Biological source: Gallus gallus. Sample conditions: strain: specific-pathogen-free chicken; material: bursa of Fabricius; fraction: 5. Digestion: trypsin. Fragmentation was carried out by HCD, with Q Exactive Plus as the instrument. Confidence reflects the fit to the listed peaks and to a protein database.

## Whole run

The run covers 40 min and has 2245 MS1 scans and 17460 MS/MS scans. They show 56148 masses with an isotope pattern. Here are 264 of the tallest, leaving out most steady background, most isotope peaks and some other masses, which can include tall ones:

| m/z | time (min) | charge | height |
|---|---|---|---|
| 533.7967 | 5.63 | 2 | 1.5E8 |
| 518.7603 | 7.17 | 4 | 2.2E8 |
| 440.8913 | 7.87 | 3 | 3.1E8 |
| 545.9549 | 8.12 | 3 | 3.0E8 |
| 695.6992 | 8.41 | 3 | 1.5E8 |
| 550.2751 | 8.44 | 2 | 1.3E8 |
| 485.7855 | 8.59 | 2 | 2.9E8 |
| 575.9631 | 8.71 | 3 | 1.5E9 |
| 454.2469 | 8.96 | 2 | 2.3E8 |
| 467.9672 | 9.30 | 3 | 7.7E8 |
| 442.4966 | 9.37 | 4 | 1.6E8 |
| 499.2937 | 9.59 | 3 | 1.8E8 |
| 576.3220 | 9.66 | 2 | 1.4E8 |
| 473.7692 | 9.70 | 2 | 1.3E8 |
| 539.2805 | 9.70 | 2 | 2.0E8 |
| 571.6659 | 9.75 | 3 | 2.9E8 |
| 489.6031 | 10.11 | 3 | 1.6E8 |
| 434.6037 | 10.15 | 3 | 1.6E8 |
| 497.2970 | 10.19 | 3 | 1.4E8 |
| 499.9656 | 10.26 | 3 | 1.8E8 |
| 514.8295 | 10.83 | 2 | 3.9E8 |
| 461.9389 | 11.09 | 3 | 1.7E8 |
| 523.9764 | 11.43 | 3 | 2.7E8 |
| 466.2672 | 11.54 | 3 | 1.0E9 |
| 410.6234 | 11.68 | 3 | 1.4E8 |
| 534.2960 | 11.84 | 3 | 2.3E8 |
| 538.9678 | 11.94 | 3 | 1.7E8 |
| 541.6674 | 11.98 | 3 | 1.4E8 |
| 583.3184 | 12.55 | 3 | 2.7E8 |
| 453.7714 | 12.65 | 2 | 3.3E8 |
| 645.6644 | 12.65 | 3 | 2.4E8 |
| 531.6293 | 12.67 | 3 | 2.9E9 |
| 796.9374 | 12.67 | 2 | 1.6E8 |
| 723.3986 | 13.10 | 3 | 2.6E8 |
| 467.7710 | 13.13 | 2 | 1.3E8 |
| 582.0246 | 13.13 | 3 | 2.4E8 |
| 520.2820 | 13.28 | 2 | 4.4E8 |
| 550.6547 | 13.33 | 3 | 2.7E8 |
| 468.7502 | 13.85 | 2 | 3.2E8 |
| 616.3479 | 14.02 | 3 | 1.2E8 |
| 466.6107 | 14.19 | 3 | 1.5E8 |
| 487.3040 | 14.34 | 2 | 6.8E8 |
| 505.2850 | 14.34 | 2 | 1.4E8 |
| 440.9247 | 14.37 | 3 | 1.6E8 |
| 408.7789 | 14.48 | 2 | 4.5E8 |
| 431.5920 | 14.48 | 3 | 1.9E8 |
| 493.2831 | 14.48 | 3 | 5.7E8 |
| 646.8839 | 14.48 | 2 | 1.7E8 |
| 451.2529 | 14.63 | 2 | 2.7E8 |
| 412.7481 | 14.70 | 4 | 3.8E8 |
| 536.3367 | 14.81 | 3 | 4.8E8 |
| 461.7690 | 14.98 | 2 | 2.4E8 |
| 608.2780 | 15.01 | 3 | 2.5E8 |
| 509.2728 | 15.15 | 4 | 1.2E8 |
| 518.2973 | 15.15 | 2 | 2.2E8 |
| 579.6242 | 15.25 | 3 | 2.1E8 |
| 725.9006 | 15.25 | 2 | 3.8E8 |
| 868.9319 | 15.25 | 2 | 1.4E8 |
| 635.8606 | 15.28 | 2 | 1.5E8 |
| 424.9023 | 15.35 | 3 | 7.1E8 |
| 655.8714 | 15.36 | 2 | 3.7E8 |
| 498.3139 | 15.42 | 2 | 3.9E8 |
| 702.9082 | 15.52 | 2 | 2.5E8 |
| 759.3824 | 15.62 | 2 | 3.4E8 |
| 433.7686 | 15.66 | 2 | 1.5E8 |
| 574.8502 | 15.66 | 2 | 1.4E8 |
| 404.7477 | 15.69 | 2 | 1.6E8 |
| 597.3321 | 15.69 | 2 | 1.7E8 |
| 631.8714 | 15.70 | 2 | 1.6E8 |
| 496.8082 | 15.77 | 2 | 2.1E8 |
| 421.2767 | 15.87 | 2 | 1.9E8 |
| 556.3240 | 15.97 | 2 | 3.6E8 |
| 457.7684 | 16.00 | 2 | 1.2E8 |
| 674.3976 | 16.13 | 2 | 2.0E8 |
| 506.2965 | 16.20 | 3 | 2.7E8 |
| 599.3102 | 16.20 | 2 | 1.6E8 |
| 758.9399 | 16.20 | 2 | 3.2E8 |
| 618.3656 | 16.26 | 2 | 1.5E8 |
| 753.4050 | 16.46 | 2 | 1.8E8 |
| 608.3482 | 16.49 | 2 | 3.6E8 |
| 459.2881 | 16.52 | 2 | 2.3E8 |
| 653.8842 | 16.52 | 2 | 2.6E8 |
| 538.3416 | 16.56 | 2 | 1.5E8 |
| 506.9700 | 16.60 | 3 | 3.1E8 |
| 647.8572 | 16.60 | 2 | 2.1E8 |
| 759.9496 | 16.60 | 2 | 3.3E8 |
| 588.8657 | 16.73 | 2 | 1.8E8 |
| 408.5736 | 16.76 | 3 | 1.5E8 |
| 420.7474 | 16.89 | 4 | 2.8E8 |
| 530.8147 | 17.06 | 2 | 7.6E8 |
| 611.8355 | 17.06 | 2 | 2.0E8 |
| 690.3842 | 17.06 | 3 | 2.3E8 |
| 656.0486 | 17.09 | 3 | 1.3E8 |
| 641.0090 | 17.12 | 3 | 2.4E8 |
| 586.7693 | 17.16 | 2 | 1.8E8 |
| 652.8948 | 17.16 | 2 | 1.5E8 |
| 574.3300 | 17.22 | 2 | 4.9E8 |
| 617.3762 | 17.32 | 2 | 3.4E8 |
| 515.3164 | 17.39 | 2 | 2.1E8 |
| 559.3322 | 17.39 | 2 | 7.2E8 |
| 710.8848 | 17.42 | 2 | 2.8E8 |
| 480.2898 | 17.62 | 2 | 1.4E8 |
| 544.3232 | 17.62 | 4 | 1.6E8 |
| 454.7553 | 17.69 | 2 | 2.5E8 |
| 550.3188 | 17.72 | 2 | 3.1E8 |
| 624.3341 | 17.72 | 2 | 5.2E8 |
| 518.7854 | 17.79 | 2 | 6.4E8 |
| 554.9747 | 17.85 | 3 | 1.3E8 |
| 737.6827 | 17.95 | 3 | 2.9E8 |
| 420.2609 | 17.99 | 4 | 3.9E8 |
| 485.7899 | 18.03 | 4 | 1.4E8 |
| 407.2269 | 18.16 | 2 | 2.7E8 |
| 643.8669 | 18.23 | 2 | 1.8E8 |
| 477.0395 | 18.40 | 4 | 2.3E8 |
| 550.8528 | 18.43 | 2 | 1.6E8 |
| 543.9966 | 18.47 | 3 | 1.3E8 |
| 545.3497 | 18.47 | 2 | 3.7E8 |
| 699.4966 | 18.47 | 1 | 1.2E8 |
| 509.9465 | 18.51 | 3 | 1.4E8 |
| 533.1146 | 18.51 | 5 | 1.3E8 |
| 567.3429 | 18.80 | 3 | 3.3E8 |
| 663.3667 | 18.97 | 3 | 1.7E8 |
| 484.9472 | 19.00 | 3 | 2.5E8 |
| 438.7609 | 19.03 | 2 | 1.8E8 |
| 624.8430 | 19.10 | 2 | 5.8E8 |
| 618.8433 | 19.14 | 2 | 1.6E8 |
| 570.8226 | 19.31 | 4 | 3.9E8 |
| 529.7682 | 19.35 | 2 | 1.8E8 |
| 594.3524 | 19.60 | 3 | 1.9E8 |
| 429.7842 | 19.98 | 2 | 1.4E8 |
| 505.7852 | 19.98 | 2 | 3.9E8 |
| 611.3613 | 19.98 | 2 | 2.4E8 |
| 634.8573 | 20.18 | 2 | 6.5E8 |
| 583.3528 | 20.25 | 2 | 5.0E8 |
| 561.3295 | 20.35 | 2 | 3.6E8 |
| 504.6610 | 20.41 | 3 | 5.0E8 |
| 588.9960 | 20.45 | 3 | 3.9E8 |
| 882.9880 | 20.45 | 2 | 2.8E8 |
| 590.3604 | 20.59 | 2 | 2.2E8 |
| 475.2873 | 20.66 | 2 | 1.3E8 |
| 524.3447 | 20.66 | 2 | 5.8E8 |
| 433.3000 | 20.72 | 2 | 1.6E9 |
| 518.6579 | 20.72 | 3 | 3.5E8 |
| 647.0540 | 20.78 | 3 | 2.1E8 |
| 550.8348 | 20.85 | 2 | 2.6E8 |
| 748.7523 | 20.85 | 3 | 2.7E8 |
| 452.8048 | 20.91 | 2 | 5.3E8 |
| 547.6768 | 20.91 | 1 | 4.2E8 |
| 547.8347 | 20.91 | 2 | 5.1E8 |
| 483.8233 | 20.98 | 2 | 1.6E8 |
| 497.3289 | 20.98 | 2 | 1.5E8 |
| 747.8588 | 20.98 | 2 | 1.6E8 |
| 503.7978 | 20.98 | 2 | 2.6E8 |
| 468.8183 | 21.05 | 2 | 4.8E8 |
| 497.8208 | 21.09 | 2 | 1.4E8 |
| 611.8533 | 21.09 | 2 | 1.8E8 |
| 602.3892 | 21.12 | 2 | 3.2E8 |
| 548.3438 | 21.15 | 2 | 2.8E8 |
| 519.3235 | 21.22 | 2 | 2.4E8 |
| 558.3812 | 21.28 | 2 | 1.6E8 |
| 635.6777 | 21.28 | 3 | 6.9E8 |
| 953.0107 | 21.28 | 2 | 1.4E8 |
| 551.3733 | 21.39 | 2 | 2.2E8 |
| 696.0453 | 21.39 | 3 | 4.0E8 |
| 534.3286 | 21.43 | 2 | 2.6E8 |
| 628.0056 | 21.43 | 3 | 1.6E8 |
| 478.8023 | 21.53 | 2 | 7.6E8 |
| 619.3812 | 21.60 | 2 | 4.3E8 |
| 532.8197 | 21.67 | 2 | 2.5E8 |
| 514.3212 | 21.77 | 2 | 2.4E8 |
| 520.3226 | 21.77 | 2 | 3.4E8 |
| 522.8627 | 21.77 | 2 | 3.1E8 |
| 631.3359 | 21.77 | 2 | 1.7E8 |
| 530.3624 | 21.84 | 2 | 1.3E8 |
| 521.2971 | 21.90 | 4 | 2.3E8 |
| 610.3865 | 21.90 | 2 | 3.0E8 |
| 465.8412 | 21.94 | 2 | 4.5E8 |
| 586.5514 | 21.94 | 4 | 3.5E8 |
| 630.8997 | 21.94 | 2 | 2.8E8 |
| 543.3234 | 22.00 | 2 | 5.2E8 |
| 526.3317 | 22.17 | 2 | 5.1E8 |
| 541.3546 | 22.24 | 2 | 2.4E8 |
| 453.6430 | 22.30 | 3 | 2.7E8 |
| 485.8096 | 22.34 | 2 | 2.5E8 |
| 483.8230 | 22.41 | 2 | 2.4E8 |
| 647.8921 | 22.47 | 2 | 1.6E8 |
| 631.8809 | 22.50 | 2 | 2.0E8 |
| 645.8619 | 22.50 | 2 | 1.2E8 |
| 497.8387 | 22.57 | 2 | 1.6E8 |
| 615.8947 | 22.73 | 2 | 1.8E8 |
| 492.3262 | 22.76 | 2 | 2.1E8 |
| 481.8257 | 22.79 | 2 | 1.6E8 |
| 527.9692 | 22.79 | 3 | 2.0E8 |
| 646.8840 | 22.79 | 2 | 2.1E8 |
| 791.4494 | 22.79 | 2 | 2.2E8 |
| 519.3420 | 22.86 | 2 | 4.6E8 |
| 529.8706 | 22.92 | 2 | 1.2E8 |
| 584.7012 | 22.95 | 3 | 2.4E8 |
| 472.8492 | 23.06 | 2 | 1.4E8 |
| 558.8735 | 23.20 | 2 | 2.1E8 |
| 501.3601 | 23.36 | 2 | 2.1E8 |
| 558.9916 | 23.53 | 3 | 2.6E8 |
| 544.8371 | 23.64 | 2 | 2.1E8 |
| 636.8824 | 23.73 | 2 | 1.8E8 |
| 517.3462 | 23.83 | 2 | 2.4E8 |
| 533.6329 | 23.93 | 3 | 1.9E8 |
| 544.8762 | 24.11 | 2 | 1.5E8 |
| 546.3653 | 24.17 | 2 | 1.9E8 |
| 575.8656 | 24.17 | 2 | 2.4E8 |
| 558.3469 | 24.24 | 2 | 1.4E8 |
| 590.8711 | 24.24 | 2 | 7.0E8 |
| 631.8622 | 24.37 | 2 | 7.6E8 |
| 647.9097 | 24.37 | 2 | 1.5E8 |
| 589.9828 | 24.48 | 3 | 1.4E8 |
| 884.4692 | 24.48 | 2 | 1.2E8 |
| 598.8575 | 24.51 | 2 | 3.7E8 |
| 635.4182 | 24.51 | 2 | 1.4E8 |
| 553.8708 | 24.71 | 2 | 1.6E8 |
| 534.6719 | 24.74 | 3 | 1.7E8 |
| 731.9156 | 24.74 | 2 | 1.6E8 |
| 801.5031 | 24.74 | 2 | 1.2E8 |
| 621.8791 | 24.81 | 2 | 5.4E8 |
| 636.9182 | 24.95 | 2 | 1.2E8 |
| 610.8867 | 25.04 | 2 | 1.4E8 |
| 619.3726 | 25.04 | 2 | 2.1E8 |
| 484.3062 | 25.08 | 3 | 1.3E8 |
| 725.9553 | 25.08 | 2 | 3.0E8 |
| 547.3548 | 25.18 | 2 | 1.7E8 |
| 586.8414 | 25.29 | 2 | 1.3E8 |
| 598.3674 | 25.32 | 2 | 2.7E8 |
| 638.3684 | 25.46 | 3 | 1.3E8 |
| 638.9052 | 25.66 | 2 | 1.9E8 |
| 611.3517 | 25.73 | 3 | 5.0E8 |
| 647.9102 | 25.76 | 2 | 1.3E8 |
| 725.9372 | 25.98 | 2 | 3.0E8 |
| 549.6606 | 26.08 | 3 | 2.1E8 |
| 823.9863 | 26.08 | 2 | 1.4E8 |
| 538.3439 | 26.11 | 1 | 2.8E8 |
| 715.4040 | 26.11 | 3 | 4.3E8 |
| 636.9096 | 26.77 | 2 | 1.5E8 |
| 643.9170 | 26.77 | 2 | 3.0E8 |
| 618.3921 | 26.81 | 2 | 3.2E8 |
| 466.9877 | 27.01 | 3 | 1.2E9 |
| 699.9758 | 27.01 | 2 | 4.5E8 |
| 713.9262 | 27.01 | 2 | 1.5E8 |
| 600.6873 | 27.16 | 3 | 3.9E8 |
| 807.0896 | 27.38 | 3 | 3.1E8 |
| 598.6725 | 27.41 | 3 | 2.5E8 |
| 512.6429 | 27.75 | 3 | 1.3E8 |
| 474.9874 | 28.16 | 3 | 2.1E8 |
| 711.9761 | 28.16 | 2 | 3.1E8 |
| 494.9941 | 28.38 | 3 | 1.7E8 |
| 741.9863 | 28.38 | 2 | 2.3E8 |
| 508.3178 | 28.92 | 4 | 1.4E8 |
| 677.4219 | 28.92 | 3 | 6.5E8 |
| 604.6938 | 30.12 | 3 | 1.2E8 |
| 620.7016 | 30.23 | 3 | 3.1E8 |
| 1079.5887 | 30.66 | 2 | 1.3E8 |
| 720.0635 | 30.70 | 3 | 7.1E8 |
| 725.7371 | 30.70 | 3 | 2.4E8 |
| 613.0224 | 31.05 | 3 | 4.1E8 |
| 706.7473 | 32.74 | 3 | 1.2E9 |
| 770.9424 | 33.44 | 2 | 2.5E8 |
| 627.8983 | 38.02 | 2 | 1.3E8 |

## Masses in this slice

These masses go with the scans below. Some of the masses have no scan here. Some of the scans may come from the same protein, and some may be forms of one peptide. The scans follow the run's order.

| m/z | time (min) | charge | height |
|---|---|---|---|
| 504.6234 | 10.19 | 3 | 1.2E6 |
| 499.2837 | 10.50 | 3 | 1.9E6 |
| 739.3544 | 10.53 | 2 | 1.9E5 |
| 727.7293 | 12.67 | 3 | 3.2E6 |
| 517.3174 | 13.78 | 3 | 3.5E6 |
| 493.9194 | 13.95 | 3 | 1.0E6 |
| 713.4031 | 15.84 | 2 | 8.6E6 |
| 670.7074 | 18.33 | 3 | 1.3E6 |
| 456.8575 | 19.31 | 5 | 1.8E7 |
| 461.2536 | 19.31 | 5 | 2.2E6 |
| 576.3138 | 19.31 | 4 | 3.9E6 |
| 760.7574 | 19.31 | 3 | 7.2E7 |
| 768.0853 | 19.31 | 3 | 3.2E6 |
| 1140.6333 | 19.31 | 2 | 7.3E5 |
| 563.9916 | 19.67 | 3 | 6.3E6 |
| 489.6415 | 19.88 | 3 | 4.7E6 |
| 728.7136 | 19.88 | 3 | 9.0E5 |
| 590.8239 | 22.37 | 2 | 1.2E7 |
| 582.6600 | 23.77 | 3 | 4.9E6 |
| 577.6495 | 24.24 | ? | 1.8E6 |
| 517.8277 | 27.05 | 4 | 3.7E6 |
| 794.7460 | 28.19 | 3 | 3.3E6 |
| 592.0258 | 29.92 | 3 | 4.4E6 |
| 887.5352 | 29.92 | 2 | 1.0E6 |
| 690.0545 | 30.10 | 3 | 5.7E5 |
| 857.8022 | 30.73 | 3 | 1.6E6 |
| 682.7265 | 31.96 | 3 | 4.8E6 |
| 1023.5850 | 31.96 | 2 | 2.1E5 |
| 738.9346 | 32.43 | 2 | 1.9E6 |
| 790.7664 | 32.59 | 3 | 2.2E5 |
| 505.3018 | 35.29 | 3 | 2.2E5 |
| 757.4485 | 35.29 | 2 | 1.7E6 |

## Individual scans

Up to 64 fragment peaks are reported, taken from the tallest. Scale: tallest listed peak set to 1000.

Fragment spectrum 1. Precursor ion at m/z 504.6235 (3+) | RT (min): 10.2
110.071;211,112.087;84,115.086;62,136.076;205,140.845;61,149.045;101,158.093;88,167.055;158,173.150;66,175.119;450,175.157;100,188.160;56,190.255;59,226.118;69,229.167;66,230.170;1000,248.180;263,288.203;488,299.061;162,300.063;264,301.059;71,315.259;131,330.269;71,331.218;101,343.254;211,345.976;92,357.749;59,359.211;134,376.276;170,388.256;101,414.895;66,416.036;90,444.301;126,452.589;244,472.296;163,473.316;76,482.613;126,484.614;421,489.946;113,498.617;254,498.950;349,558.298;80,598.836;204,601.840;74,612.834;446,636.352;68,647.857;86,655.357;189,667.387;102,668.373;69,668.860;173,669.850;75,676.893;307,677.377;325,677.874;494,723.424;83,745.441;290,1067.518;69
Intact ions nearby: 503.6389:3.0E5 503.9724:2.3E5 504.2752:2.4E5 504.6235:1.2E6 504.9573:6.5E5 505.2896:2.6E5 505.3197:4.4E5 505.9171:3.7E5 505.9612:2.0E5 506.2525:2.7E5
Peaks accounted for: none
Top candidate: unidentified

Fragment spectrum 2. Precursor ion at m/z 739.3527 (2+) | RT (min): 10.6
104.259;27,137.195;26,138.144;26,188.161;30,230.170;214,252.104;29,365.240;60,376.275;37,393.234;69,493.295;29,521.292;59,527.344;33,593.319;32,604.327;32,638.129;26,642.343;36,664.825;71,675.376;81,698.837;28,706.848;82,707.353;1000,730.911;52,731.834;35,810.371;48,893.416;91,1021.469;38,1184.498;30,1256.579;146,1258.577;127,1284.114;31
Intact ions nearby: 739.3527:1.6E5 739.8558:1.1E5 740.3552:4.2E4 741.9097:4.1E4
Peaks accounted for:
230.170,intact tag
365.240,a1
376.275,y1
393.234,b1
493.295,a2
521.292,b2
593.319,y3
604.327,b3-CH4SO
707.353,p-CH4SO 2+
810.371,y5
893.416,y6-CH4SO
1021.469,y7-CH4SO
Top candidate: [TMT6plex]-YQM[Oxidation]GC[Carbamidomethyl]GC[Carbamidomethyl]K[TMT6plex] (fairly confident, 85%)
Source protein: Metalloproteinase inhibitor 4 (TIMP4, A0A8V1A653)

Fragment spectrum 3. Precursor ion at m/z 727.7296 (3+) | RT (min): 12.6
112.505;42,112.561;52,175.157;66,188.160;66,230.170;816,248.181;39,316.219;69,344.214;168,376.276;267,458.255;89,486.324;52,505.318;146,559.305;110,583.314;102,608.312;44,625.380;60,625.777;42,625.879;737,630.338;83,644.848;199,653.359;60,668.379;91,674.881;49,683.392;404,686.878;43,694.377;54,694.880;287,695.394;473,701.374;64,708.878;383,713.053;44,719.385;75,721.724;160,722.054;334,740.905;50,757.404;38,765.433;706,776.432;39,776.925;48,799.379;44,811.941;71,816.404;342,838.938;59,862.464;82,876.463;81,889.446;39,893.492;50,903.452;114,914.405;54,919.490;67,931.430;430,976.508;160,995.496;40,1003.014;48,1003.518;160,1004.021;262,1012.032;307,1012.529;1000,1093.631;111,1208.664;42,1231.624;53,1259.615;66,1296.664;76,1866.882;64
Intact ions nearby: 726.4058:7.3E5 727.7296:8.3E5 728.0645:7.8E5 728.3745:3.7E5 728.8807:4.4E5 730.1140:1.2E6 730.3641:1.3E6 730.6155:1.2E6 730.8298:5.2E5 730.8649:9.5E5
Peaks accounted for:
230.170,intact tag
316.219,a1
344.214,b1
376.276,y1
458.255,b2
486.324,internal-K[TMT6plex]Q
505.318,y2
559.305,b3
625.879,y6 2+
630.338,b4
644.848,b8 2+
668.379,y3
674.881,y7-NH3 2+
683.392,y7 2+
701.374,b5
708.878,b9 2+
721.724,p-H2O 3+
722.054,p-NH3 3+
740.905,y8 2+
757.404,b10 2+
765.433,y4
776.432,y9 2+
799.379,b6-NH3
811.941,y10 2+
816.404,b6
838.938,b11 2+
862.464,y11 2+
876.463,y5-NH3
893.492,y5
903.452,b12 2+
914.405,b7-NH3
919.490,y12 2+
931.430,b7
Top candidate: [TMT6plex]-NNTAADDK[TMT6plex]QPYEK[TMT6plex] (confident, 99%)
Source protein: High mobility group protein B1 (HMGB1, Q9YH06)

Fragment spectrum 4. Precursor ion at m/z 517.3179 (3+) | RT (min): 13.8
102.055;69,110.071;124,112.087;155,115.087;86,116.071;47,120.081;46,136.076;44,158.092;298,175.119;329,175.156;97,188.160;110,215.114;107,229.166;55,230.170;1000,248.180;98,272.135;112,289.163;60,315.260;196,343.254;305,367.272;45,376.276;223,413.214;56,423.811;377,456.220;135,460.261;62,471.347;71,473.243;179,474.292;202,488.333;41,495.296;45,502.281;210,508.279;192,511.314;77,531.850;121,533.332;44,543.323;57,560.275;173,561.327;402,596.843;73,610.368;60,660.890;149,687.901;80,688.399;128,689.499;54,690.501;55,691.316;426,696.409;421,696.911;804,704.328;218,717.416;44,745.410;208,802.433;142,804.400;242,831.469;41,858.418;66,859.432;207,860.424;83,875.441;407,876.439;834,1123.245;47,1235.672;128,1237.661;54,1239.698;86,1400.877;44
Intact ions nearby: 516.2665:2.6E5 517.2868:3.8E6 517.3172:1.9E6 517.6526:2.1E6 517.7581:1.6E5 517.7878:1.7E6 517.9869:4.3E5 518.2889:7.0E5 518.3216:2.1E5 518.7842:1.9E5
Peaks accounted for:
102.055,imm(E)
230.170,intact tag
367.272,y2 2+
376.276,y1
423.811,y3 2+
460.261,b2
511.314,p-H2O 3+
610.368,y6 2+
704.328,b4
Top candidate: [TMT6plex]-TEEDLK[TMT6plex]K[TMT6plex] (leaning, 65%); [TMT6plex]-TEEDIK[TMT6plex]K[TMT6plex] (doubtful, 10%)
I/L variants: identical fragment masses.
Source protein: Tumor susceptibility 101 (UEVLD, E1BWW2), if the peptide is right
Probably mixed in: [TMT6plex]-LMSPSGGR [z=2] - y1 175.119, y3 289.163, y5 473.243, b2 474.292, y6 560.275, b3 561.327, y7 691.316, b5 745.410, b6 802.433

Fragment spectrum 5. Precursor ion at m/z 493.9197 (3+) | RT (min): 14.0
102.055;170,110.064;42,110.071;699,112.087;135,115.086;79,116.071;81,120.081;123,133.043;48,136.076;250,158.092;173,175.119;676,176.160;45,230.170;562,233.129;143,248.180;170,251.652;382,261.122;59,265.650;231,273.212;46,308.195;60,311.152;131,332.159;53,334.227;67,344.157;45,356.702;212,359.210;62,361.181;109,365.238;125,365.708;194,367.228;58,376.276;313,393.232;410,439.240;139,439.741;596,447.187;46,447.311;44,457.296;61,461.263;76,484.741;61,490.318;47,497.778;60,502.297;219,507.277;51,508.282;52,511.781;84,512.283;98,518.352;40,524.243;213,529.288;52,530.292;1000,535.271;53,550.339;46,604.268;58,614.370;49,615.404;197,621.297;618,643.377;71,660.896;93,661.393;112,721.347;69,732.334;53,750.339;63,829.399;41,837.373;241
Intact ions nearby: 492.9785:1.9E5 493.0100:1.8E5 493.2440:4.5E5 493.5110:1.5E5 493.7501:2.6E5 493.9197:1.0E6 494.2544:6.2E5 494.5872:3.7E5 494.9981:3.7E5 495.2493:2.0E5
Peaks accounted for:
102.055,imm(E)
110.071,imm(H)
112.087,imm(R-NH3)
136.076,imm(Y)
158.092,y1-NH3
175.119,y1
230.170,intact tag
233.129,internal-PY-CO
261.122,internal-PY
265.650,b2 2+
311.152,y5 2+
332.159,internal-PYA
344.157,y3-NH3
356.702,b4-H2O 2+
361.181,y3
365.238,a1
365.708,b4 2+
393.232,b1
447.187,internal-PYAD
502.297,a2
512.283,b2-H2O
524.243,y4
530.292,b2
604.268,y5-NH3
621.297,y5
643.377,b3
732.334,y6-H2O
750.339,y6
837.373,y7
Top candidate: [TMT6plex]-YHISEPYADR (confident, 99%)
Source protein: Centrosomal protein 295 (CEP295, A0A8V0Y3L8)

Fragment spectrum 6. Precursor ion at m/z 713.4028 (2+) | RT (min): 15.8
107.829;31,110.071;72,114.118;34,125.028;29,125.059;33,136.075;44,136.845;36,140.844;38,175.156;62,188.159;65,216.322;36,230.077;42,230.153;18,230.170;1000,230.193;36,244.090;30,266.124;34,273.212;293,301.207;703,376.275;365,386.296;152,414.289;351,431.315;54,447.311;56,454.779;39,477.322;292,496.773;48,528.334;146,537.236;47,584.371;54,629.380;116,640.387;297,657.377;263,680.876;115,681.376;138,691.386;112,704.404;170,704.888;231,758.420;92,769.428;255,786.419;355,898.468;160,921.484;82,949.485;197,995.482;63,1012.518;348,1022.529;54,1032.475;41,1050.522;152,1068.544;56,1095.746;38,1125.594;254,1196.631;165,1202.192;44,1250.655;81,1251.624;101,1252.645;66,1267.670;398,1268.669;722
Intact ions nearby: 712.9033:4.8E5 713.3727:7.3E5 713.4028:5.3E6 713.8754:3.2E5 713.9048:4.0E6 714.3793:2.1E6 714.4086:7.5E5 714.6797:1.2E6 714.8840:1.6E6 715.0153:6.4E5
Peaks accounted for:
136.075,imm(Y)
230.170,intact tag
244.090,internal-NE
273.212,a1
301.207,b1
376.275,y1
386.296,a2
414.289,b2
477.322,y2
528.334,b3
629.380,a4
640.387,y3
657.377,b4
704.404,p-H2O 2+
704.888,p-NH3 2+
758.420,a5
769.428,y4
786.419,b5
898.468,y5
921.484,a6
949.485,b6
995.482,y6-NH3
1012.518,y6
1022.529,a7
1050.522,b7
1125.594,y7
Top candidate: [TMT6plex]-AINEEYTK[TMT6plex] (confident, 99%)
Source protein: Spartin (SPG20, A0A8V0XY54)

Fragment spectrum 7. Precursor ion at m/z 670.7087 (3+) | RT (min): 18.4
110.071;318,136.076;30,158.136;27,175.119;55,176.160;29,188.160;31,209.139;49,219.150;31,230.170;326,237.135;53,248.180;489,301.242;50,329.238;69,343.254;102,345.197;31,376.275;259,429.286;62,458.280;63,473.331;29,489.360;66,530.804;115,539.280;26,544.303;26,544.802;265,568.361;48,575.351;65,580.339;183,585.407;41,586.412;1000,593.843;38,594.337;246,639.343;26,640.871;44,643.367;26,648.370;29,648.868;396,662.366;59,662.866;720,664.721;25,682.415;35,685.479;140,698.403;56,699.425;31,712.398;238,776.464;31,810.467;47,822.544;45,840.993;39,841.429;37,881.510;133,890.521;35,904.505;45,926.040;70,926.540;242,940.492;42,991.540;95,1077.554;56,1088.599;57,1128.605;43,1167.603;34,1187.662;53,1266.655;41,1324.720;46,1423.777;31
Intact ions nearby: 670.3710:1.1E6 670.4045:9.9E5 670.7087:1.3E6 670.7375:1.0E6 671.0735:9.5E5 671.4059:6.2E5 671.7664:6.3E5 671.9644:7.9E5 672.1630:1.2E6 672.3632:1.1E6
Peaks accounted for:
110.071,imm(H)
175.119,y1
230.170,intact tag
343.254,b1
544.303,b8-H2O 2+
544.802,b8-H2O 2+ isotope
568.361,b3
575.351,y5
682.415,b4
810.467,b5
881.510,b6
904.505,y8
991.540,y9
1128.605,y10
Top candidate: [TMT6plex]-LPQNQAHSTLDSTLVR via the M+1 peak (fairly confident, 85%)
Source protein: Centromere protein T (CENPT, F1NPG5)

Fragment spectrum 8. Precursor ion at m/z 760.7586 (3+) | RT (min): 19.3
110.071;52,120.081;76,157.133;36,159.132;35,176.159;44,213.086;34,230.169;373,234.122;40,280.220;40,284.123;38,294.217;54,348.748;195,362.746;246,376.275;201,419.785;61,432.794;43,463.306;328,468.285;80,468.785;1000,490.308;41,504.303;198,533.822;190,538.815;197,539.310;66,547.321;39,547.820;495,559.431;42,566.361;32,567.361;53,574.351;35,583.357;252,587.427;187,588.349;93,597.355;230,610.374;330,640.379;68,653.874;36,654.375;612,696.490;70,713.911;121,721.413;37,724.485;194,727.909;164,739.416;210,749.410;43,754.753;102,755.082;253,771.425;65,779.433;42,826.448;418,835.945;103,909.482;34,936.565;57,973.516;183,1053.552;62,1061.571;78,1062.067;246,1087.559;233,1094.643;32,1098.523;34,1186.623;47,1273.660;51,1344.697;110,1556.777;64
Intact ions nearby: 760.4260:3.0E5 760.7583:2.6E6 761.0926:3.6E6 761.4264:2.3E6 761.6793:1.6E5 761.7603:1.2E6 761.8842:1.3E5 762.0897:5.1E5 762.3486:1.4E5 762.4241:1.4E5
Peaks accounted for:
110.071,imm(H)
120.081,imm(F)
213.086,internal-PD
230.169,intact tag
284.123,internal-PDA
294.217,b1 2+
362.746,b2 2+
376.275,y1
463.306,y2
468.785,b4 2+
504.303,b5 2+
538.815,b6-H2O 2+
539.310,b6-NH3 2+
547.820,b6 2+
559.431,a1
587.427,b1
588.349,b7-H2O 2+
597.355,b7 2+
610.374,y3
654.375,b8 2+
696.490,a2
721.413,y4-H2O
724.485,b2
727.909,b9 2+
739.416,y4
754.753,p-H2O 3+
755.082,p-NH3 3+
771.425,b10 2+
826.448,y5
835.945,b11 2+
909.482,b12 2+
936.565,b4
973.516,y6
1087.559,y7
1094.643,b6
1186.623,y8
1273.660,y9
1344.697,y10
1556.777,y12
Top candidate: [TMT6plex]-K[TMT6plex]HPDASVNFSEFSK[TMT6plex] (confident, 99%)
Source protein: High mobility group protein B1 (HMGB1, Q9YH06)

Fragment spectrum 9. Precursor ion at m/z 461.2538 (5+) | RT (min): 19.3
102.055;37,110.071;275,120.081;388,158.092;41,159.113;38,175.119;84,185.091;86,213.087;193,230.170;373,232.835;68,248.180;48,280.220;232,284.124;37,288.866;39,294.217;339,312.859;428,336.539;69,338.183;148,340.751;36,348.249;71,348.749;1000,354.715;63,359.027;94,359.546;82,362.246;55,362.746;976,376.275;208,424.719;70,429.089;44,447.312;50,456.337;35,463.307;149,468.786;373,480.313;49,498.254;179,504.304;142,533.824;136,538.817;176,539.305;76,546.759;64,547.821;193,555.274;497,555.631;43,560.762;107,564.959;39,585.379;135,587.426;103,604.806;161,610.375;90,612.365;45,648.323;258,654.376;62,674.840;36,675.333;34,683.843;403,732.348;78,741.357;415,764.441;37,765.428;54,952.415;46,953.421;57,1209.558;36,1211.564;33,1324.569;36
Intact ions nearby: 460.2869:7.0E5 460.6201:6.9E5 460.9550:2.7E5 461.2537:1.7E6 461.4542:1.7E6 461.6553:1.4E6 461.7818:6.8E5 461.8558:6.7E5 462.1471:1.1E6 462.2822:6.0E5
Compared with scan 8, this peptide measures about 21.98 Da heavier. The peaks in common include scan 8's b2 2+, b4 2+, b5 2+, b6 2+, b8 2+, y1, y2 and y3.
Peaks accounted for:
110.071,imm(H)
120.081,imm(F)
185.091,internal-PD-CO
213.087,internal-PD
230.170,intact tag
284.124,internal-PDA
294.217,b1 2+
312.859,b4 3+
336.539,b5 3+
362.746,b2 2+
376.275,y1
424.719,y5 2+
463.307,y2
468.786,b4 2+
498.254,y6 2+
504.304,b5 2+
538.817,b6-H2O 2+
539.305,b6-NH3 2+
546.759,y7-NH3 2+
547.821,b6 2+
555.274,y7 2+
564.959,b11 3+
587.426,b1
604.806,y8 2+
610.375,y3
648.323,y9 2+
654.376,b8 2+
674.840,y10-H2O 2+
675.333,y10-NH3 2+
683.843,y10 2+
732.348,y11-H2O 2+
741.357,y11 2+
Top candidate: [TMT6plex]-K[TMT6plex]HPDASVNFSEFSK[TMT6plex] with a sodium ion in place of a proton (+21.982 Da) (unlocalised) (fairly confident, 90%)
Source protein: High mobility group protein B1 (HMGB1, Q9YH06)

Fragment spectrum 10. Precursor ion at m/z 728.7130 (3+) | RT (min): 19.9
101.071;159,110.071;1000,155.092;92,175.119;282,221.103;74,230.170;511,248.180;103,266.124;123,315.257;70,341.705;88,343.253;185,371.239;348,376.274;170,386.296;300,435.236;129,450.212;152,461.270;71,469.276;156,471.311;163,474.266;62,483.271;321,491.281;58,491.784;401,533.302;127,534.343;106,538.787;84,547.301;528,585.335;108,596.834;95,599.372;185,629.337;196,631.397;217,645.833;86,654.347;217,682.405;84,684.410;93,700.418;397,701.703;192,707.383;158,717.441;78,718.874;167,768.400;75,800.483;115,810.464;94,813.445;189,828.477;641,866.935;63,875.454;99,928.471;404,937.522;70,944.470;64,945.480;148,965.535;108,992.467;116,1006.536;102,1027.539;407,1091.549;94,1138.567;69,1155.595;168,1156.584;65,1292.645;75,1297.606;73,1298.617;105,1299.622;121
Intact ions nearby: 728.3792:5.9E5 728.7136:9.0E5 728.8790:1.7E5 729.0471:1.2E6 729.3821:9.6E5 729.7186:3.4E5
Peaks accounted for:
101.071,imm(Q)
110.071,imm(H)
175.119,y1
230.170,intact tag
266.124,internal-QH
315.257,a1
343.253,b1
371.239,y3-CH4SO
435.236,y3
471.311,b2
474.266,b6-H2O 2+
483.271,b6 2+
538.787,b7-NH3 2+
547.301,b7 2+
585.335,y5-CH4SO
596.834,b8 2+
599.372,b3
645.833,b9-NH3 2+
654.347,b9 2+
682.405,b4-H2O
700.418,b4
707.383,p-CH4SO 3+
718.874,b10 2+
768.400,b11 2+
800.483,a5
810.464,b5-H2O
813.445,y7-CH4SO
828.477,b5
866.935,b13-NH3 2+
875.454,b13 2+
928.471,y8-CH4SO
965.535,b6
992.467,y8
1027.539,y9-CH4SO
1091.549,y9
1155.595,y10-CH4SO
Top candidate: [TMT6plex]-LQQTQHQVDEVVDIM[Oxidation]R (confident, 99%)
Source protein: Vesicle-associated membrane protein 3 (VAMP3, F1P4I3)

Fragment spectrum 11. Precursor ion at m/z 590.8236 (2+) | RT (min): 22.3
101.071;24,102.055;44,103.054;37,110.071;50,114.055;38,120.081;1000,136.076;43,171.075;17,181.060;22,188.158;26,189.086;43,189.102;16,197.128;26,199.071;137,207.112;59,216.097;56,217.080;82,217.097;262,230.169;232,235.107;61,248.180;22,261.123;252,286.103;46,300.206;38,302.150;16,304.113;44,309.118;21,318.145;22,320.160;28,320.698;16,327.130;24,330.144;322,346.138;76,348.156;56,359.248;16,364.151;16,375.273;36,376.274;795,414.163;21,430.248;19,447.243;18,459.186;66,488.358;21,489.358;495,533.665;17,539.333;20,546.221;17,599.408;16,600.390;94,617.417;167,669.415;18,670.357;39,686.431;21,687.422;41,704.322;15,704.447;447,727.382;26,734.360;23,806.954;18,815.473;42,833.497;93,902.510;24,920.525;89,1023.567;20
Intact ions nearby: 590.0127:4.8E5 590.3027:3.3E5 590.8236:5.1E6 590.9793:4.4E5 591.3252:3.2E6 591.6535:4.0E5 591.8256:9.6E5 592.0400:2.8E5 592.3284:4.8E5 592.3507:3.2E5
Peaks accounted for:
101.071,imm(Q)
102.055,imm(E)
114.055,b1
120.081,imm(F)
189.086,internal-SE-CO
199.071,internal-SE-H2O
207.112,internal-FS-CO
216.097,internal-SQ
217.080,internal-SE
217.097,internal-FS-H2O
230.169,intact tag
235.107,internal-FS
261.123,b2
286.103,internal-SES-H2O
304.113,internal-SES
320.160,a3
330.144,b3-H2O
346.138,internal-FSE-H2O
348.156,b3
359.248,y1-NH3
364.151,internal-FSE
376.274,y1
459.186,b4-H2O
489.358,y2
546.221,b5-H2O
599.408,y3-H2O
600.390,y3-NH3
617.417,y3
686.431,y4-H2O
687.422,y4-NH3
704.447,y4
815.473,y5-H2O
833.497,y5
902.510,y6-H2O
920.525,y6
Top candidate: [Acetyl]-AFSESQLK[TMT6plex] (confident, 99%)
Source protein: Tumor susceptibility 101 (UEVLD, E1BWW2)

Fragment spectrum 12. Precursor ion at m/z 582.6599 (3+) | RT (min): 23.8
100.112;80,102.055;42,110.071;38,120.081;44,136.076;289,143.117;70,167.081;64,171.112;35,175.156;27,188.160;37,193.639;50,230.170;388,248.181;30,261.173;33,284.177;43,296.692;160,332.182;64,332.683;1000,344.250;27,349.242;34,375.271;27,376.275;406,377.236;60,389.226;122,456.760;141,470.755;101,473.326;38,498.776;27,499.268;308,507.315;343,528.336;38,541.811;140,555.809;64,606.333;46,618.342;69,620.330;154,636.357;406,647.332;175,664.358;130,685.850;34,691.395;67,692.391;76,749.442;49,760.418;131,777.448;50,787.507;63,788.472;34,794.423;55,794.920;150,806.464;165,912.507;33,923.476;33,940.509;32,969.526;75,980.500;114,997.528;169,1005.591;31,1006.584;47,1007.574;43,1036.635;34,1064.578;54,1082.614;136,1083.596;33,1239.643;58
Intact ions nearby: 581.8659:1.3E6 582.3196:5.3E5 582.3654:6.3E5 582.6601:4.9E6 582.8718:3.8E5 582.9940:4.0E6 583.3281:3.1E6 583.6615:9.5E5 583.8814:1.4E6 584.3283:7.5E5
Peaks accounted for:
102.055,imm(E)
136.076,imm(Y)
143.117,internal-GI-CO
171.112,internal-GI
193.639,b1 2+
230.170,intact tag
332.683,b3 2+
376.275,y1
389.226,b4 2+
470.755,b5 2+
499.268,b6 2+
507.315,y2
541.811,y7 2+
555.809,b7 2+
618.342,y3-H2O
620.330,b8 2+
636.357,y3
647.332,b3-NH3
664.358,b3
685.850,b9 2+
749.442,y4
760.418,b4-NH3
777.448,b4
806.464,y5
912.507,a5
923.476,b5-NH3
940.509,b5
969.526,y6
980.500,b6-NH3
997.528,b6
1082.614,y7
1239.643,b8
Top candidate: [TMT6plex]-RYDLYGIEMK[TMT6plex] (confident, 99%)
Source protein: omega-amidase (NIT2, A0A8V0XVD3)

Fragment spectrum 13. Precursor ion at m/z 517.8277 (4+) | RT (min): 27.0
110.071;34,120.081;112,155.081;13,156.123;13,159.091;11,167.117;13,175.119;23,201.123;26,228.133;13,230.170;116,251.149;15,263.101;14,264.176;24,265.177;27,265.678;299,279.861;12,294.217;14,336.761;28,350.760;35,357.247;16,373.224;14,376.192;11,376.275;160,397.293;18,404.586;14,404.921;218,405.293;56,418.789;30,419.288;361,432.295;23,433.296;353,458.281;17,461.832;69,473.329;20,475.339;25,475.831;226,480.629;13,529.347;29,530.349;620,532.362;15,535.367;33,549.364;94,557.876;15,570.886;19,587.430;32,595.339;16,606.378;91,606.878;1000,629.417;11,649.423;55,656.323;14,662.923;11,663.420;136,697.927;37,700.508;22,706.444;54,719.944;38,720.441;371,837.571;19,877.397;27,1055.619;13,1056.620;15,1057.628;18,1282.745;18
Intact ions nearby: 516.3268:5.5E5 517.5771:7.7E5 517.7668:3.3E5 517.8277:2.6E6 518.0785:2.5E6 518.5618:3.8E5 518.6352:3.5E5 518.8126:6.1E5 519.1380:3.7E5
Peaks accounted for:
110.071,imm(H)
120.081,imm(F)
155.081,internal-PG
228.133,internal-IN
230.170,intact tag
251.149,internal-IH
263.101,internal-FD
265.678,y3 2+
279.861,b3 3+
294.217,b1 2+
350.760,b2 2+
376.275,y1
404.921,b6 3+
419.288,b3 2+
433.296,y2
475.831,b4 2+
480.629,b8 3+
530.349,y3
549.364,b5 2+
587.430,b1
606.878,b6 2+
629.417,y4
663.420,b7 2+
700.508,b2
720.441,b8 2+
837.571,b3
Top candidate: [TMT6plex]-K[TMT6plex]IHLFDINVPGK[TMT6plex] (confident, 99%)
Source protein: omega-amidase (NIT2, A0A8V0XVD3)

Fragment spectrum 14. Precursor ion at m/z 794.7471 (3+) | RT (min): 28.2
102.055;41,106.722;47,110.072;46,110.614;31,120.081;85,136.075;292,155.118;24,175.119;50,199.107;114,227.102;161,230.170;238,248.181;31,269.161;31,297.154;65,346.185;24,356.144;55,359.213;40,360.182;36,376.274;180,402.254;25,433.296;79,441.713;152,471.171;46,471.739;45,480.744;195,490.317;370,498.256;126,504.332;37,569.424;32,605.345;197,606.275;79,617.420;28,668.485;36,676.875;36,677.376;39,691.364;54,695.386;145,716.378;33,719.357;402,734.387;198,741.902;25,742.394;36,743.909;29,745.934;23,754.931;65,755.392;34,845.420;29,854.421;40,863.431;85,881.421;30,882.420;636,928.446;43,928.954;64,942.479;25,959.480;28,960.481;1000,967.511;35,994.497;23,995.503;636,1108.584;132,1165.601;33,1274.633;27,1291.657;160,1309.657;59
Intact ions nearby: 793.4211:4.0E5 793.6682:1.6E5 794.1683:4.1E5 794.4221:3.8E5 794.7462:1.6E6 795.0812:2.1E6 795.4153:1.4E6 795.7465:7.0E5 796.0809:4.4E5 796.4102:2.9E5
Peaks accounted for:
102.055,imm(E)
136.075,imm(Y)
199.107,internal-PE-CO
227.102,internal-PE
230.170,intact tag
356.144,internal-PEE
359.213,b1
376.274,y1
433.296,y2
471.171,internal-PEED
471.739,y7-H2O 2+
480.744,y7 2+
490.317,y3
605.345,y4
606.275,b3
691.364,a4
716.378,y5-H2O
719.357,b4
734.387,y5
741.902,y13-H2O 2+
742.394,y13-NH3 2+
845.420,y6-H2O
854.421,a5
863.431,y6
882.420,b5
960.481,y7
967.511,a6
995.503,b6
1108.584,b7
1165.601,b8
1274.633,y11
1291.657,b10-H2O
1309.657,b10
Top candidate: [TMT6plex]-EC[Carbamidomethyl]SIYLIGGSIPEEDGGK[TMT6plex] (confident, 99%)
Source protein: omega-amidase (NIT2, A0A8V0XVD3)

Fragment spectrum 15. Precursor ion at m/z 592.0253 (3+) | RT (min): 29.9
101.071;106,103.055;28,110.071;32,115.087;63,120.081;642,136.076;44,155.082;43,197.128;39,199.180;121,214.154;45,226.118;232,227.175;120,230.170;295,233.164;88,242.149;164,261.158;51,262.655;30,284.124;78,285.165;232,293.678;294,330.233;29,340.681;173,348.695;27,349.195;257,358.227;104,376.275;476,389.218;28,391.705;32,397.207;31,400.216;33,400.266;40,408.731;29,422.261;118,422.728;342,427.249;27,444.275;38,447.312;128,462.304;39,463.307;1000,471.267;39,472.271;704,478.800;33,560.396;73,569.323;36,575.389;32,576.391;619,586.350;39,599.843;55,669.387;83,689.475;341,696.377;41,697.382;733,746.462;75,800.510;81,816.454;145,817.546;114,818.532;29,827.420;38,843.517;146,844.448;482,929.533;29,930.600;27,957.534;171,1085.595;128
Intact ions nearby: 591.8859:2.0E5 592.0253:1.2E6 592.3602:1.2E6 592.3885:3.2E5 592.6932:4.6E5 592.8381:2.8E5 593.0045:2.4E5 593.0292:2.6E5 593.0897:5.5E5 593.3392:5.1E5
Peaks accounted for:
101.071,imm(Q)
120.081,imm(F)
199.180,internal-LI-CO
214.154,internal-LQ-CO
226.118,internal-PQ
227.175,internal-LI
230.170,intact tag
233.164,internal-FL-CO
242.149,internal-LQ
261.158,internal-FL
330.233,a1
358.227,b1
376.275,y1
389.218,internal-QFL
400.266,y5-H2O 2+
444.275,a2
463.307,y2
472.271,b2
569.323,b3
576.391,y3
586.350,p-NH3 3+
669.387,a4
689.475,y4
697.382,b4
800.510,y5-NH3
816.454,a5
827.420,b5-NH3
844.448,b5
929.533,a6
957.534,b6
1085.595,b7
Top candidate: [TMT6plex]-QNPQFLQLISK[TMT6plex] (confident, 99%)
Source protein: a variant or close relative of Mediator of RNA polymerase II transcription subunit 17 (MED17, Q5ZID1)

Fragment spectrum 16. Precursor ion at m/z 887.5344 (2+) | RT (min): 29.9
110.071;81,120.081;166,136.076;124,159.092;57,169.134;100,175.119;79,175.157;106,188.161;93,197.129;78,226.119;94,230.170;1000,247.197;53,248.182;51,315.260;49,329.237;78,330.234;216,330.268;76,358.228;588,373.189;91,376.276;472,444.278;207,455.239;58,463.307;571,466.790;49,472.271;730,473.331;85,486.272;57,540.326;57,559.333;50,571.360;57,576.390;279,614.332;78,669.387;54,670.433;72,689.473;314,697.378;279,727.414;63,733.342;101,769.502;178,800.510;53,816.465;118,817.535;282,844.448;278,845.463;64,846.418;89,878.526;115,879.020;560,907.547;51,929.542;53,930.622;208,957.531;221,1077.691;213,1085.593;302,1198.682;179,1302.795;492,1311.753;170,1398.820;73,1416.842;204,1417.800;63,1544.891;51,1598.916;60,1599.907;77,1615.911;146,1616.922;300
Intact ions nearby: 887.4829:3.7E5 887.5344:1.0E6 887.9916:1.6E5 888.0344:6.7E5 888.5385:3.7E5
The same neutral mass as scan 15, at another charge and at about the same time. The peaks in common include scan 15's b4, b5, b6, b7, y1, y2, y3 and y4.
Peaks accounted for:
120.081,imm(F)
226.119,internal-PQ
230.170,intact tag
330.234,a1
358.228,b1
373.189,internal-PQF
376.276,y1
444.278,a2
455.239,b2-NH3
463.307,y2
472.271,b2
486.272,internal-PQFL
576.390,y3
614.332,internal-PQFLQ
669.387,a4
689.473,y4
697.378,b4
727.414,internal-PQFLQL
800.510,y5-NH3
817.535,y5
844.448,b5
878.526,p-H2O 2+
879.020,p-NH3 2+
929.542,a6
930.622,y6
957.531,b6
1077.691,y7
1085.593,b7
1198.682,b8
1302.795,y9
1311.753,b9
1416.842,y10
Top candidate: [TMT6plex]-QNPQFLQLISK[TMT6plex] (confident, 99%)
Source protein: a variant or close relative of Mediator of RNA polymerase II transcription subunit 17 (MED17, Q5ZID1)

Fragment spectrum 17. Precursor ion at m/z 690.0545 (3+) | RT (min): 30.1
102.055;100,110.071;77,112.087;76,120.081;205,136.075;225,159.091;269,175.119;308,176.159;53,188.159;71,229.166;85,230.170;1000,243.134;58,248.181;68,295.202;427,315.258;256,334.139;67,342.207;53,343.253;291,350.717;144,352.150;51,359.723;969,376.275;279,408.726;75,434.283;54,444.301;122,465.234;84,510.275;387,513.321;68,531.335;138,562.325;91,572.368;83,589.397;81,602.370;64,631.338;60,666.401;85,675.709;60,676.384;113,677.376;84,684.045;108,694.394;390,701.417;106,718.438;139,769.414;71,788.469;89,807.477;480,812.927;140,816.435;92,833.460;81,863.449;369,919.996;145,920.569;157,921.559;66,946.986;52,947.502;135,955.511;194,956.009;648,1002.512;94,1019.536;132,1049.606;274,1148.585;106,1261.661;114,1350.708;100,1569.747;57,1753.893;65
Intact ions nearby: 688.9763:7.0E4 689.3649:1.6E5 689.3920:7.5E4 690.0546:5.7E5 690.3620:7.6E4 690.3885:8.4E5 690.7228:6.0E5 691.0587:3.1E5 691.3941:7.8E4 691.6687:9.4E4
Peaks accounted for:
102.055,imm(E)
112.087,imm(R-NH3)
136.075,imm(Y)
159.091,imm(W)
175.119,y1
230.170,intact tag
243.134,internal-LE
295.202,y3 2+
315.258,a1
334.139,internal-TSY-H2O
343.253,b1
350.717,y4-H2O 2+
352.150,internal-TSY
359.723,y4 2+
408.726,y5-NH3 2+
444.301,b2
465.234,internal-TSYL
510.275,y6 2+
513.321,b3-H2O
531.335,b3
572.368,y3-NH3
589.397,y3
631.338,y8 2+
666.401,a4
676.384,b4-H2O
684.045,p-H2O 3+
694.394,b4
701.417,y4-NH3
718.438,y4
769.414,y10 2+
807.477,b5
812.927,y11 2+
816.435,y5-NH3
833.460,y5
863.449,y12 2+
920.569,b6
1002.512,y6-NH3
1019.536,y6
1049.606,b7
1148.585,y7
1261.661,y8
1350.708,b9
Top candidate: [TMT6plex]-ITSYLLEWDEGK[TMT6plex]R (confident, 99%)
Source protein: Fibronectin type III domain-containing protein 3B (FNDC3B, A0A8V0Z6T3)

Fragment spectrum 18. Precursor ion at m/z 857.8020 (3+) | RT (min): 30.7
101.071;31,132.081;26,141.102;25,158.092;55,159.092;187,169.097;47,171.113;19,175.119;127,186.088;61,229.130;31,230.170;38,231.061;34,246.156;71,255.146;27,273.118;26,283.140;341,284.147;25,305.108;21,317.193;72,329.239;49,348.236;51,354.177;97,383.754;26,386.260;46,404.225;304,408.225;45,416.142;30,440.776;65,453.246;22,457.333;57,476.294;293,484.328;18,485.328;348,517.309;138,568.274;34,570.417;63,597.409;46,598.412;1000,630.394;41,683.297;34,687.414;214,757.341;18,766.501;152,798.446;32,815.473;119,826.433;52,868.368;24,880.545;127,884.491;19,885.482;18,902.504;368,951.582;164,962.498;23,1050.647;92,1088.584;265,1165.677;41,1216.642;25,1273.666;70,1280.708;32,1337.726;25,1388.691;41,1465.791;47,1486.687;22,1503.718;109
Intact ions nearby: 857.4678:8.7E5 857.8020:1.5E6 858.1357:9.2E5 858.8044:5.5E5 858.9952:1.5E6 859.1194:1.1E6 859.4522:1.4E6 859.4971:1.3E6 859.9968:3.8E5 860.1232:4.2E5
Peaks accounted for: none
Top candidate: unidentified

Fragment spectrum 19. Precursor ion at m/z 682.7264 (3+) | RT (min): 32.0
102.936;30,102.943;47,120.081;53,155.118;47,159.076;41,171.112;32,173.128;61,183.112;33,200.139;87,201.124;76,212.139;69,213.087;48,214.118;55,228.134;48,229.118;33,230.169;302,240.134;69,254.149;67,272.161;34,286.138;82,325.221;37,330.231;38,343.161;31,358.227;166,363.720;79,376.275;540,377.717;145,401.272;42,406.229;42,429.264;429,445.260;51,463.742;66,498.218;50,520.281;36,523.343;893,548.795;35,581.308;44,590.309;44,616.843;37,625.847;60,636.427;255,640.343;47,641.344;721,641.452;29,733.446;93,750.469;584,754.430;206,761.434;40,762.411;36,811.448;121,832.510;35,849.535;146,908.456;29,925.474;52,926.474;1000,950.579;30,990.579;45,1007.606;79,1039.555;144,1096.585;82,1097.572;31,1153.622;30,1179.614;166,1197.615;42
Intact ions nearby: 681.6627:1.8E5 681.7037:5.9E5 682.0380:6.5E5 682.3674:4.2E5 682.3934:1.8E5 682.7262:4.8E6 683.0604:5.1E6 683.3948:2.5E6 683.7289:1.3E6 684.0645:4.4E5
Peaks accounted for:
120.081,imm(F)
159.076,internal-GT
171.112,internal-IG
173.128,internal-TV-CO
183.112,internal-TV-H2O
200.139,internal-NL-CO
201.124,internal-TV
213.087,internal-PD
214.118,internal-VN
228.134,internal-NL
229.118,internal-DI
230.169,intact tag
254.149,internal-LGT-H2O
272.161,internal-LGT
286.138,internal-DIG
330.231,a1
343.161,internal-GDLG
358.227,b1
376.275,y1
401.272,a2
429.264,b2
498.218,internal-PDIGD
523.343,y2
636.427,y3
641.344,b4
733.446,y4-NH3
750.469,y4
754.430,b5
811.448,b6
832.510,y5-NH3
849.535,y5
908.456,b7-H2O
926.474,b7
950.579,y6
990.579,y7-NH3
1007.606,y7
1039.555,b8
1096.585,b9
1179.614,b10-H2O
Top candidate: [TMT6plex]-QAPDIGDLGTVNLFK[TMT6plex] (confident, 99%)
Source protein: Mediator of RNA polymerase II transcription subunit 17 (MED17, Q5ZID1)

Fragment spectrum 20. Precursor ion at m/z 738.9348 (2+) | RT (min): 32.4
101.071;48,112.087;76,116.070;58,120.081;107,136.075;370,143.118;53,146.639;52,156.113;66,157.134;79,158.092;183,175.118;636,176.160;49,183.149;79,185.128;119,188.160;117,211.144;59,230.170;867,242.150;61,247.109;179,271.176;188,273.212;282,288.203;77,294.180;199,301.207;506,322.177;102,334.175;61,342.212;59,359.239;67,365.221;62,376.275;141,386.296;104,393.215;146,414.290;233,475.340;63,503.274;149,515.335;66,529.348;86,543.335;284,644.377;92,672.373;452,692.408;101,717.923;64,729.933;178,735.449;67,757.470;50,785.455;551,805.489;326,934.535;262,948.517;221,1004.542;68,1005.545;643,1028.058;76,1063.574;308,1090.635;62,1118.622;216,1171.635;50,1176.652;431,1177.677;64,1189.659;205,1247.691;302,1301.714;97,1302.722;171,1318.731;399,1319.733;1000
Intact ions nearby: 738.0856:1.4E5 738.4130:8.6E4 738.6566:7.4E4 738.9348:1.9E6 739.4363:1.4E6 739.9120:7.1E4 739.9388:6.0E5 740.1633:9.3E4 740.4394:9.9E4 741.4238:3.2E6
Peaks accounted for:
112.087,imm(R-NH3)
136.075,imm(Y)
157.134,internal-LA-CO
158.092,y1-NH3
175.118,y1
185.128,internal-LA
230.170,intact tag
242.150,internal-GLA
271.176,y2-NH3
273.212,a1
288.203,y2
301.207,b1
334.175,internal-LYG
342.212,y3-NH3
359.239,y3
386.296,a2
414.290,b2
515.335,a3
529.348,y5
543.335,b3
644.377,a4
672.373,b4
692.408,y6
729.933,p-H2O 2+
785.455,b5
805.489,y7
934.535,y8
948.517,b6
1005.545,b7
1063.574,y9
1090.635,a8
1118.622,b8
1171.635,b9-H2O
1176.652,y10
1189.659,b9
Top candidate: [TMT6plex]-ALEELYGLALR (confident, 99%)
Source protein: Golgi resident protein GCP60 (ACBD3, A0A8V0YUV6)

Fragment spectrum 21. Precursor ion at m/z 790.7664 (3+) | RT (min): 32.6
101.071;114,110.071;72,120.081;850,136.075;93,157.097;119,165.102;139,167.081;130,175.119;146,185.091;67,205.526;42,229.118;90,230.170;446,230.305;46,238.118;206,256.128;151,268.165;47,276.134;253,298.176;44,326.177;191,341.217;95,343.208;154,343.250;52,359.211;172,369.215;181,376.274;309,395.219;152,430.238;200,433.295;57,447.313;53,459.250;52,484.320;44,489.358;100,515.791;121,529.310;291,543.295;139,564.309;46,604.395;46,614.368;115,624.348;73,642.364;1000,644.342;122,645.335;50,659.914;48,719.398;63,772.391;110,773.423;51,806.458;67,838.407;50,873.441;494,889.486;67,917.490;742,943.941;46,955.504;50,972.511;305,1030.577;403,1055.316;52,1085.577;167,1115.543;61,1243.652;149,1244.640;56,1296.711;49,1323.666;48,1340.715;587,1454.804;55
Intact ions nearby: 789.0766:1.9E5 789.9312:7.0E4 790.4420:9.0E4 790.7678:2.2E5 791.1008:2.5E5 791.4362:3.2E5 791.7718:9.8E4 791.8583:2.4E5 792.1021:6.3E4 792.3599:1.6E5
Peaks accounted for:
101.071,imm(Q)
120.081,imm(F)
157.097,internal-PS-CO
167.081,internal-PS-H2O
175.119,y1
185.091,internal-PS
230.170,intact tag
238.118,internal-PSA-H2O
256.128,internal-PSA
276.134,internal-FQ
298.176,internal-LPS
326.177,y3-NH3
343.208,y3
359.211,b1
369.215,internal-LPSA
430.238,y4
529.310,y5
543.295,b3
614.368,a4
624.348,b4-H2O
642.364,b4
644.342,y6
772.391,y7
873.441,y8
917.490,b6
972.511,y9
1030.577,b7
1085.577,y10
1243.652,y12
1340.715,y13
Top candidate: [TMT6plex]-EPSVFQLPSALVTQDVSPAR (confident, 99%)
Source protein: Centrosomal protein 295 (CEP295, A0A8V0Y3L8)

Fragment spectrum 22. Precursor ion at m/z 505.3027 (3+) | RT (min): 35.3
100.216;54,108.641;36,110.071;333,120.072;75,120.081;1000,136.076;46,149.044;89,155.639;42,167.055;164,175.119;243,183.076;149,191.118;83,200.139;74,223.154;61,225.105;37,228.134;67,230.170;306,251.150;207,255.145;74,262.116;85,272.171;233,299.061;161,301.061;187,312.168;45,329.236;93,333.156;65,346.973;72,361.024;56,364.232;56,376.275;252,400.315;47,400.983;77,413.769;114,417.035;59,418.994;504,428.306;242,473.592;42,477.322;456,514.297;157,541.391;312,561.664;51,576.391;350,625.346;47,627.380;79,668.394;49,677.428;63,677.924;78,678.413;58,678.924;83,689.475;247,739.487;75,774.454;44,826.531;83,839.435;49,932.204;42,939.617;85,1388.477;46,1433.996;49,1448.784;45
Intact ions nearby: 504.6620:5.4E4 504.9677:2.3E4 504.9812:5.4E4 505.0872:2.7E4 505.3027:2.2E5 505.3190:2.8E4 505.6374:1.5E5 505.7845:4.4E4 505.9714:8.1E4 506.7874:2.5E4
Peaks accounted for:
110.071,imm(H)
120.081,imm(F)
183.076,b2-H2O
230.170,intact tag
333.156,internal-AFN
364.232,internal-LLH
376.275,y1
413.769,y5 2+
477.322,y2
576.391,y3
689.475,y4
826.531,y5
939.617,y6
Top candidate: [Acetyl]-SAFNLLHLVTK[TMT6plex] (confident, 99%)
Source protein: Peptide-methionine (R)-S-oxide reductase (MSRB3, A0A8V0YEE8)
Probably mixed in: [TMT6plex]-VVLPTFILEPR [z=3] - y1 175.119, y2 272.171, b2 428.306, y4 514.297, b3 541.391, y5 627.380, b5 739.487, y6 774.454

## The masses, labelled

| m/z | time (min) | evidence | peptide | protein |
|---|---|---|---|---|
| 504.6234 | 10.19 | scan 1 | unassigned | - |
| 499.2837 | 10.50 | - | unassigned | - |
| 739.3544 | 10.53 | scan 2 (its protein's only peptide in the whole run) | [TMT6plex]-YQM[Oxidation]GC[Carbamidomethyl]GC[Carbamidomethyl]K[TMT6plex] | TIMP4 (rests on one peptide) |
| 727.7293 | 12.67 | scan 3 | [TMT6plex]-NNTAADDK[TMT6plex]QPYEK[TMT6plex] | HMGB1 |
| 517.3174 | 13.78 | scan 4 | [TMT6plex]-TEEDLK[TMT6plex]K[TMT6plex] (uncertain) | UEVLD, if the peptide is right |
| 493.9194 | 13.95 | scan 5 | [TMT6plex]-YHISEPYADR | CEP295 |
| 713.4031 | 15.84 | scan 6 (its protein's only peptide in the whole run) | [TMT6plex]-AINEEYTK[TMT6plex] | SPG20 (rests on one peptide) |
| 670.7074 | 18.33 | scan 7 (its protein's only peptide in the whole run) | [TMT6plex]-LPQNQAHSTLDSTLVR via the M+1 peak | CENPT (rests on one peptide) |
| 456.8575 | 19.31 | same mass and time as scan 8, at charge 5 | [TMT6plex]-K[TMT6plex]HPDASVNFSEFSK[TMT6plex] | HMGB1 |
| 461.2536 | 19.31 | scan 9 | [TMT6plex]-K[TMT6plex]HPDASVNFSEFSK[TMT6plex], carrying a sodium ion in place of a proton (+21.982 Da) at an undetermined site | HMGB1 |
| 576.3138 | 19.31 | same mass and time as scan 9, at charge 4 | [TMT6plex]-K[TMT6plex]HPDASVNFSEFSK[TMT6plex] + a sodium ion in place of a proton (+21.982 Da) (site open) | HMGB1 |
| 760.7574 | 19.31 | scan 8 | [TMT6plex]-K[TMT6plex]HPDASVNFSEFSK[TMT6plex] | HMGB1 |
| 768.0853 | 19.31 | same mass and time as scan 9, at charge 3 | [TMT6plex]-K[TMT6plex]HPDASVNFSEFSK[TMT6plex] and a sodium ion in place of a proton (+21.982 Da), position not fixed by the fragments | HMGB1 |
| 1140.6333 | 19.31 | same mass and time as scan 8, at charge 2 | [TMT6plex]-K[TMT6plex]HPDASVNFSEFSK[TMT6plex] | HMGB1 |
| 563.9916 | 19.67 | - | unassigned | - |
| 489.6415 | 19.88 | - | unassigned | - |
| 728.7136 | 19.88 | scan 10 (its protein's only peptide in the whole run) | [TMT6plex]-LQQTQHQVDEVVDIM[Oxidation]R | VAMP3 (rests on one peptide) |
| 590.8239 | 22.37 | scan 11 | [Acetyl]-AFSESQLK[TMT6plex] | UEVLD |
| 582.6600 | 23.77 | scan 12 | [TMT6plex]-RYDLYGIEMK[TMT6plex] | NIT2 |
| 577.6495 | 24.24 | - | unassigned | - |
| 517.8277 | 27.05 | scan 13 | [TMT6plex]-K[TMT6plex]IHLFDINVPGK[TMT6plex] | NIT2 |
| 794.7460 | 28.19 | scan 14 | [TMT6plex]-EC[Carbamidomethyl]SIYLIGGSIPEEDGGK[TMT6plex] | NIT2 |
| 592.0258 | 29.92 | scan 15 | [TMT6plex]-QNPQFLQLISK[TMT6plex] | a variant or close relative of MED17 |
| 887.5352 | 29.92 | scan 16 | [TMT6plex]-QNPQFLQLISK[TMT6plex] | a variant or close relative of MED17 |
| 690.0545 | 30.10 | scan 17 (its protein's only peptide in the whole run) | [TMT6plex]-ITSYLLEWDEGK[TMT6plex]R | FNDC3B (rests on one peptide) |
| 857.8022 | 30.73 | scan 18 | unassigned | - |
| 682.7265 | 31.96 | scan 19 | [TMT6plex]-QAPDIGDLGTVNLFK[TMT6plex] | MED17 |
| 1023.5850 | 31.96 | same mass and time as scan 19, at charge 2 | [TMT6plex]-QAPDIGDLGTVNLFK[TMT6plex] | MED17 |
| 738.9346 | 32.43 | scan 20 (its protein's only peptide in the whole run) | [TMT6plex]-ALEELYGLALR | ACBD3 (rests on one peptide) |
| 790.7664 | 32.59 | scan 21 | [TMT6plex]-EPSVFQLPSALVTQDVSPAR | CEP295 |
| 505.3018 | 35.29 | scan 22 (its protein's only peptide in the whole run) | [Acetyl]-SAFNLLHLVTK[TMT6plex] | MSRB3 (rests on one peptide) |
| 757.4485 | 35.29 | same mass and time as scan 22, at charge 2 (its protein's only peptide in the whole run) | [Acetyl]-SAFNLLHLVTK[TMT6plex] | MSRB3 (rests on one peptide) |

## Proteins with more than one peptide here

- Scans 3, 8 and 9: 2 peptides of High mobility group protein B1 (HMGB1, Q9YH06). These scans cover residues 30-43 and 134-146 of its 215 residues.
- Scans 5 and 21: 2 peptides of Centrosomal protein 295 (CEP295, A0A8V0Y3L8). These scans cover residues 199-208 and 731-750 of its 1870 residues.
- Scans 12, 13 and 14: 3 peptides of omega-amidase (NIT2, A0A8V0XVD3). These scans cover residues 88-105, 125-136 and 278-287 of its 288 residues.
- Scans 15, 16 and 19: 2 peptides of Mediator of RNA polymerase II transcription subunit 17 (MED17, Q5ZID1) or of its close relatives.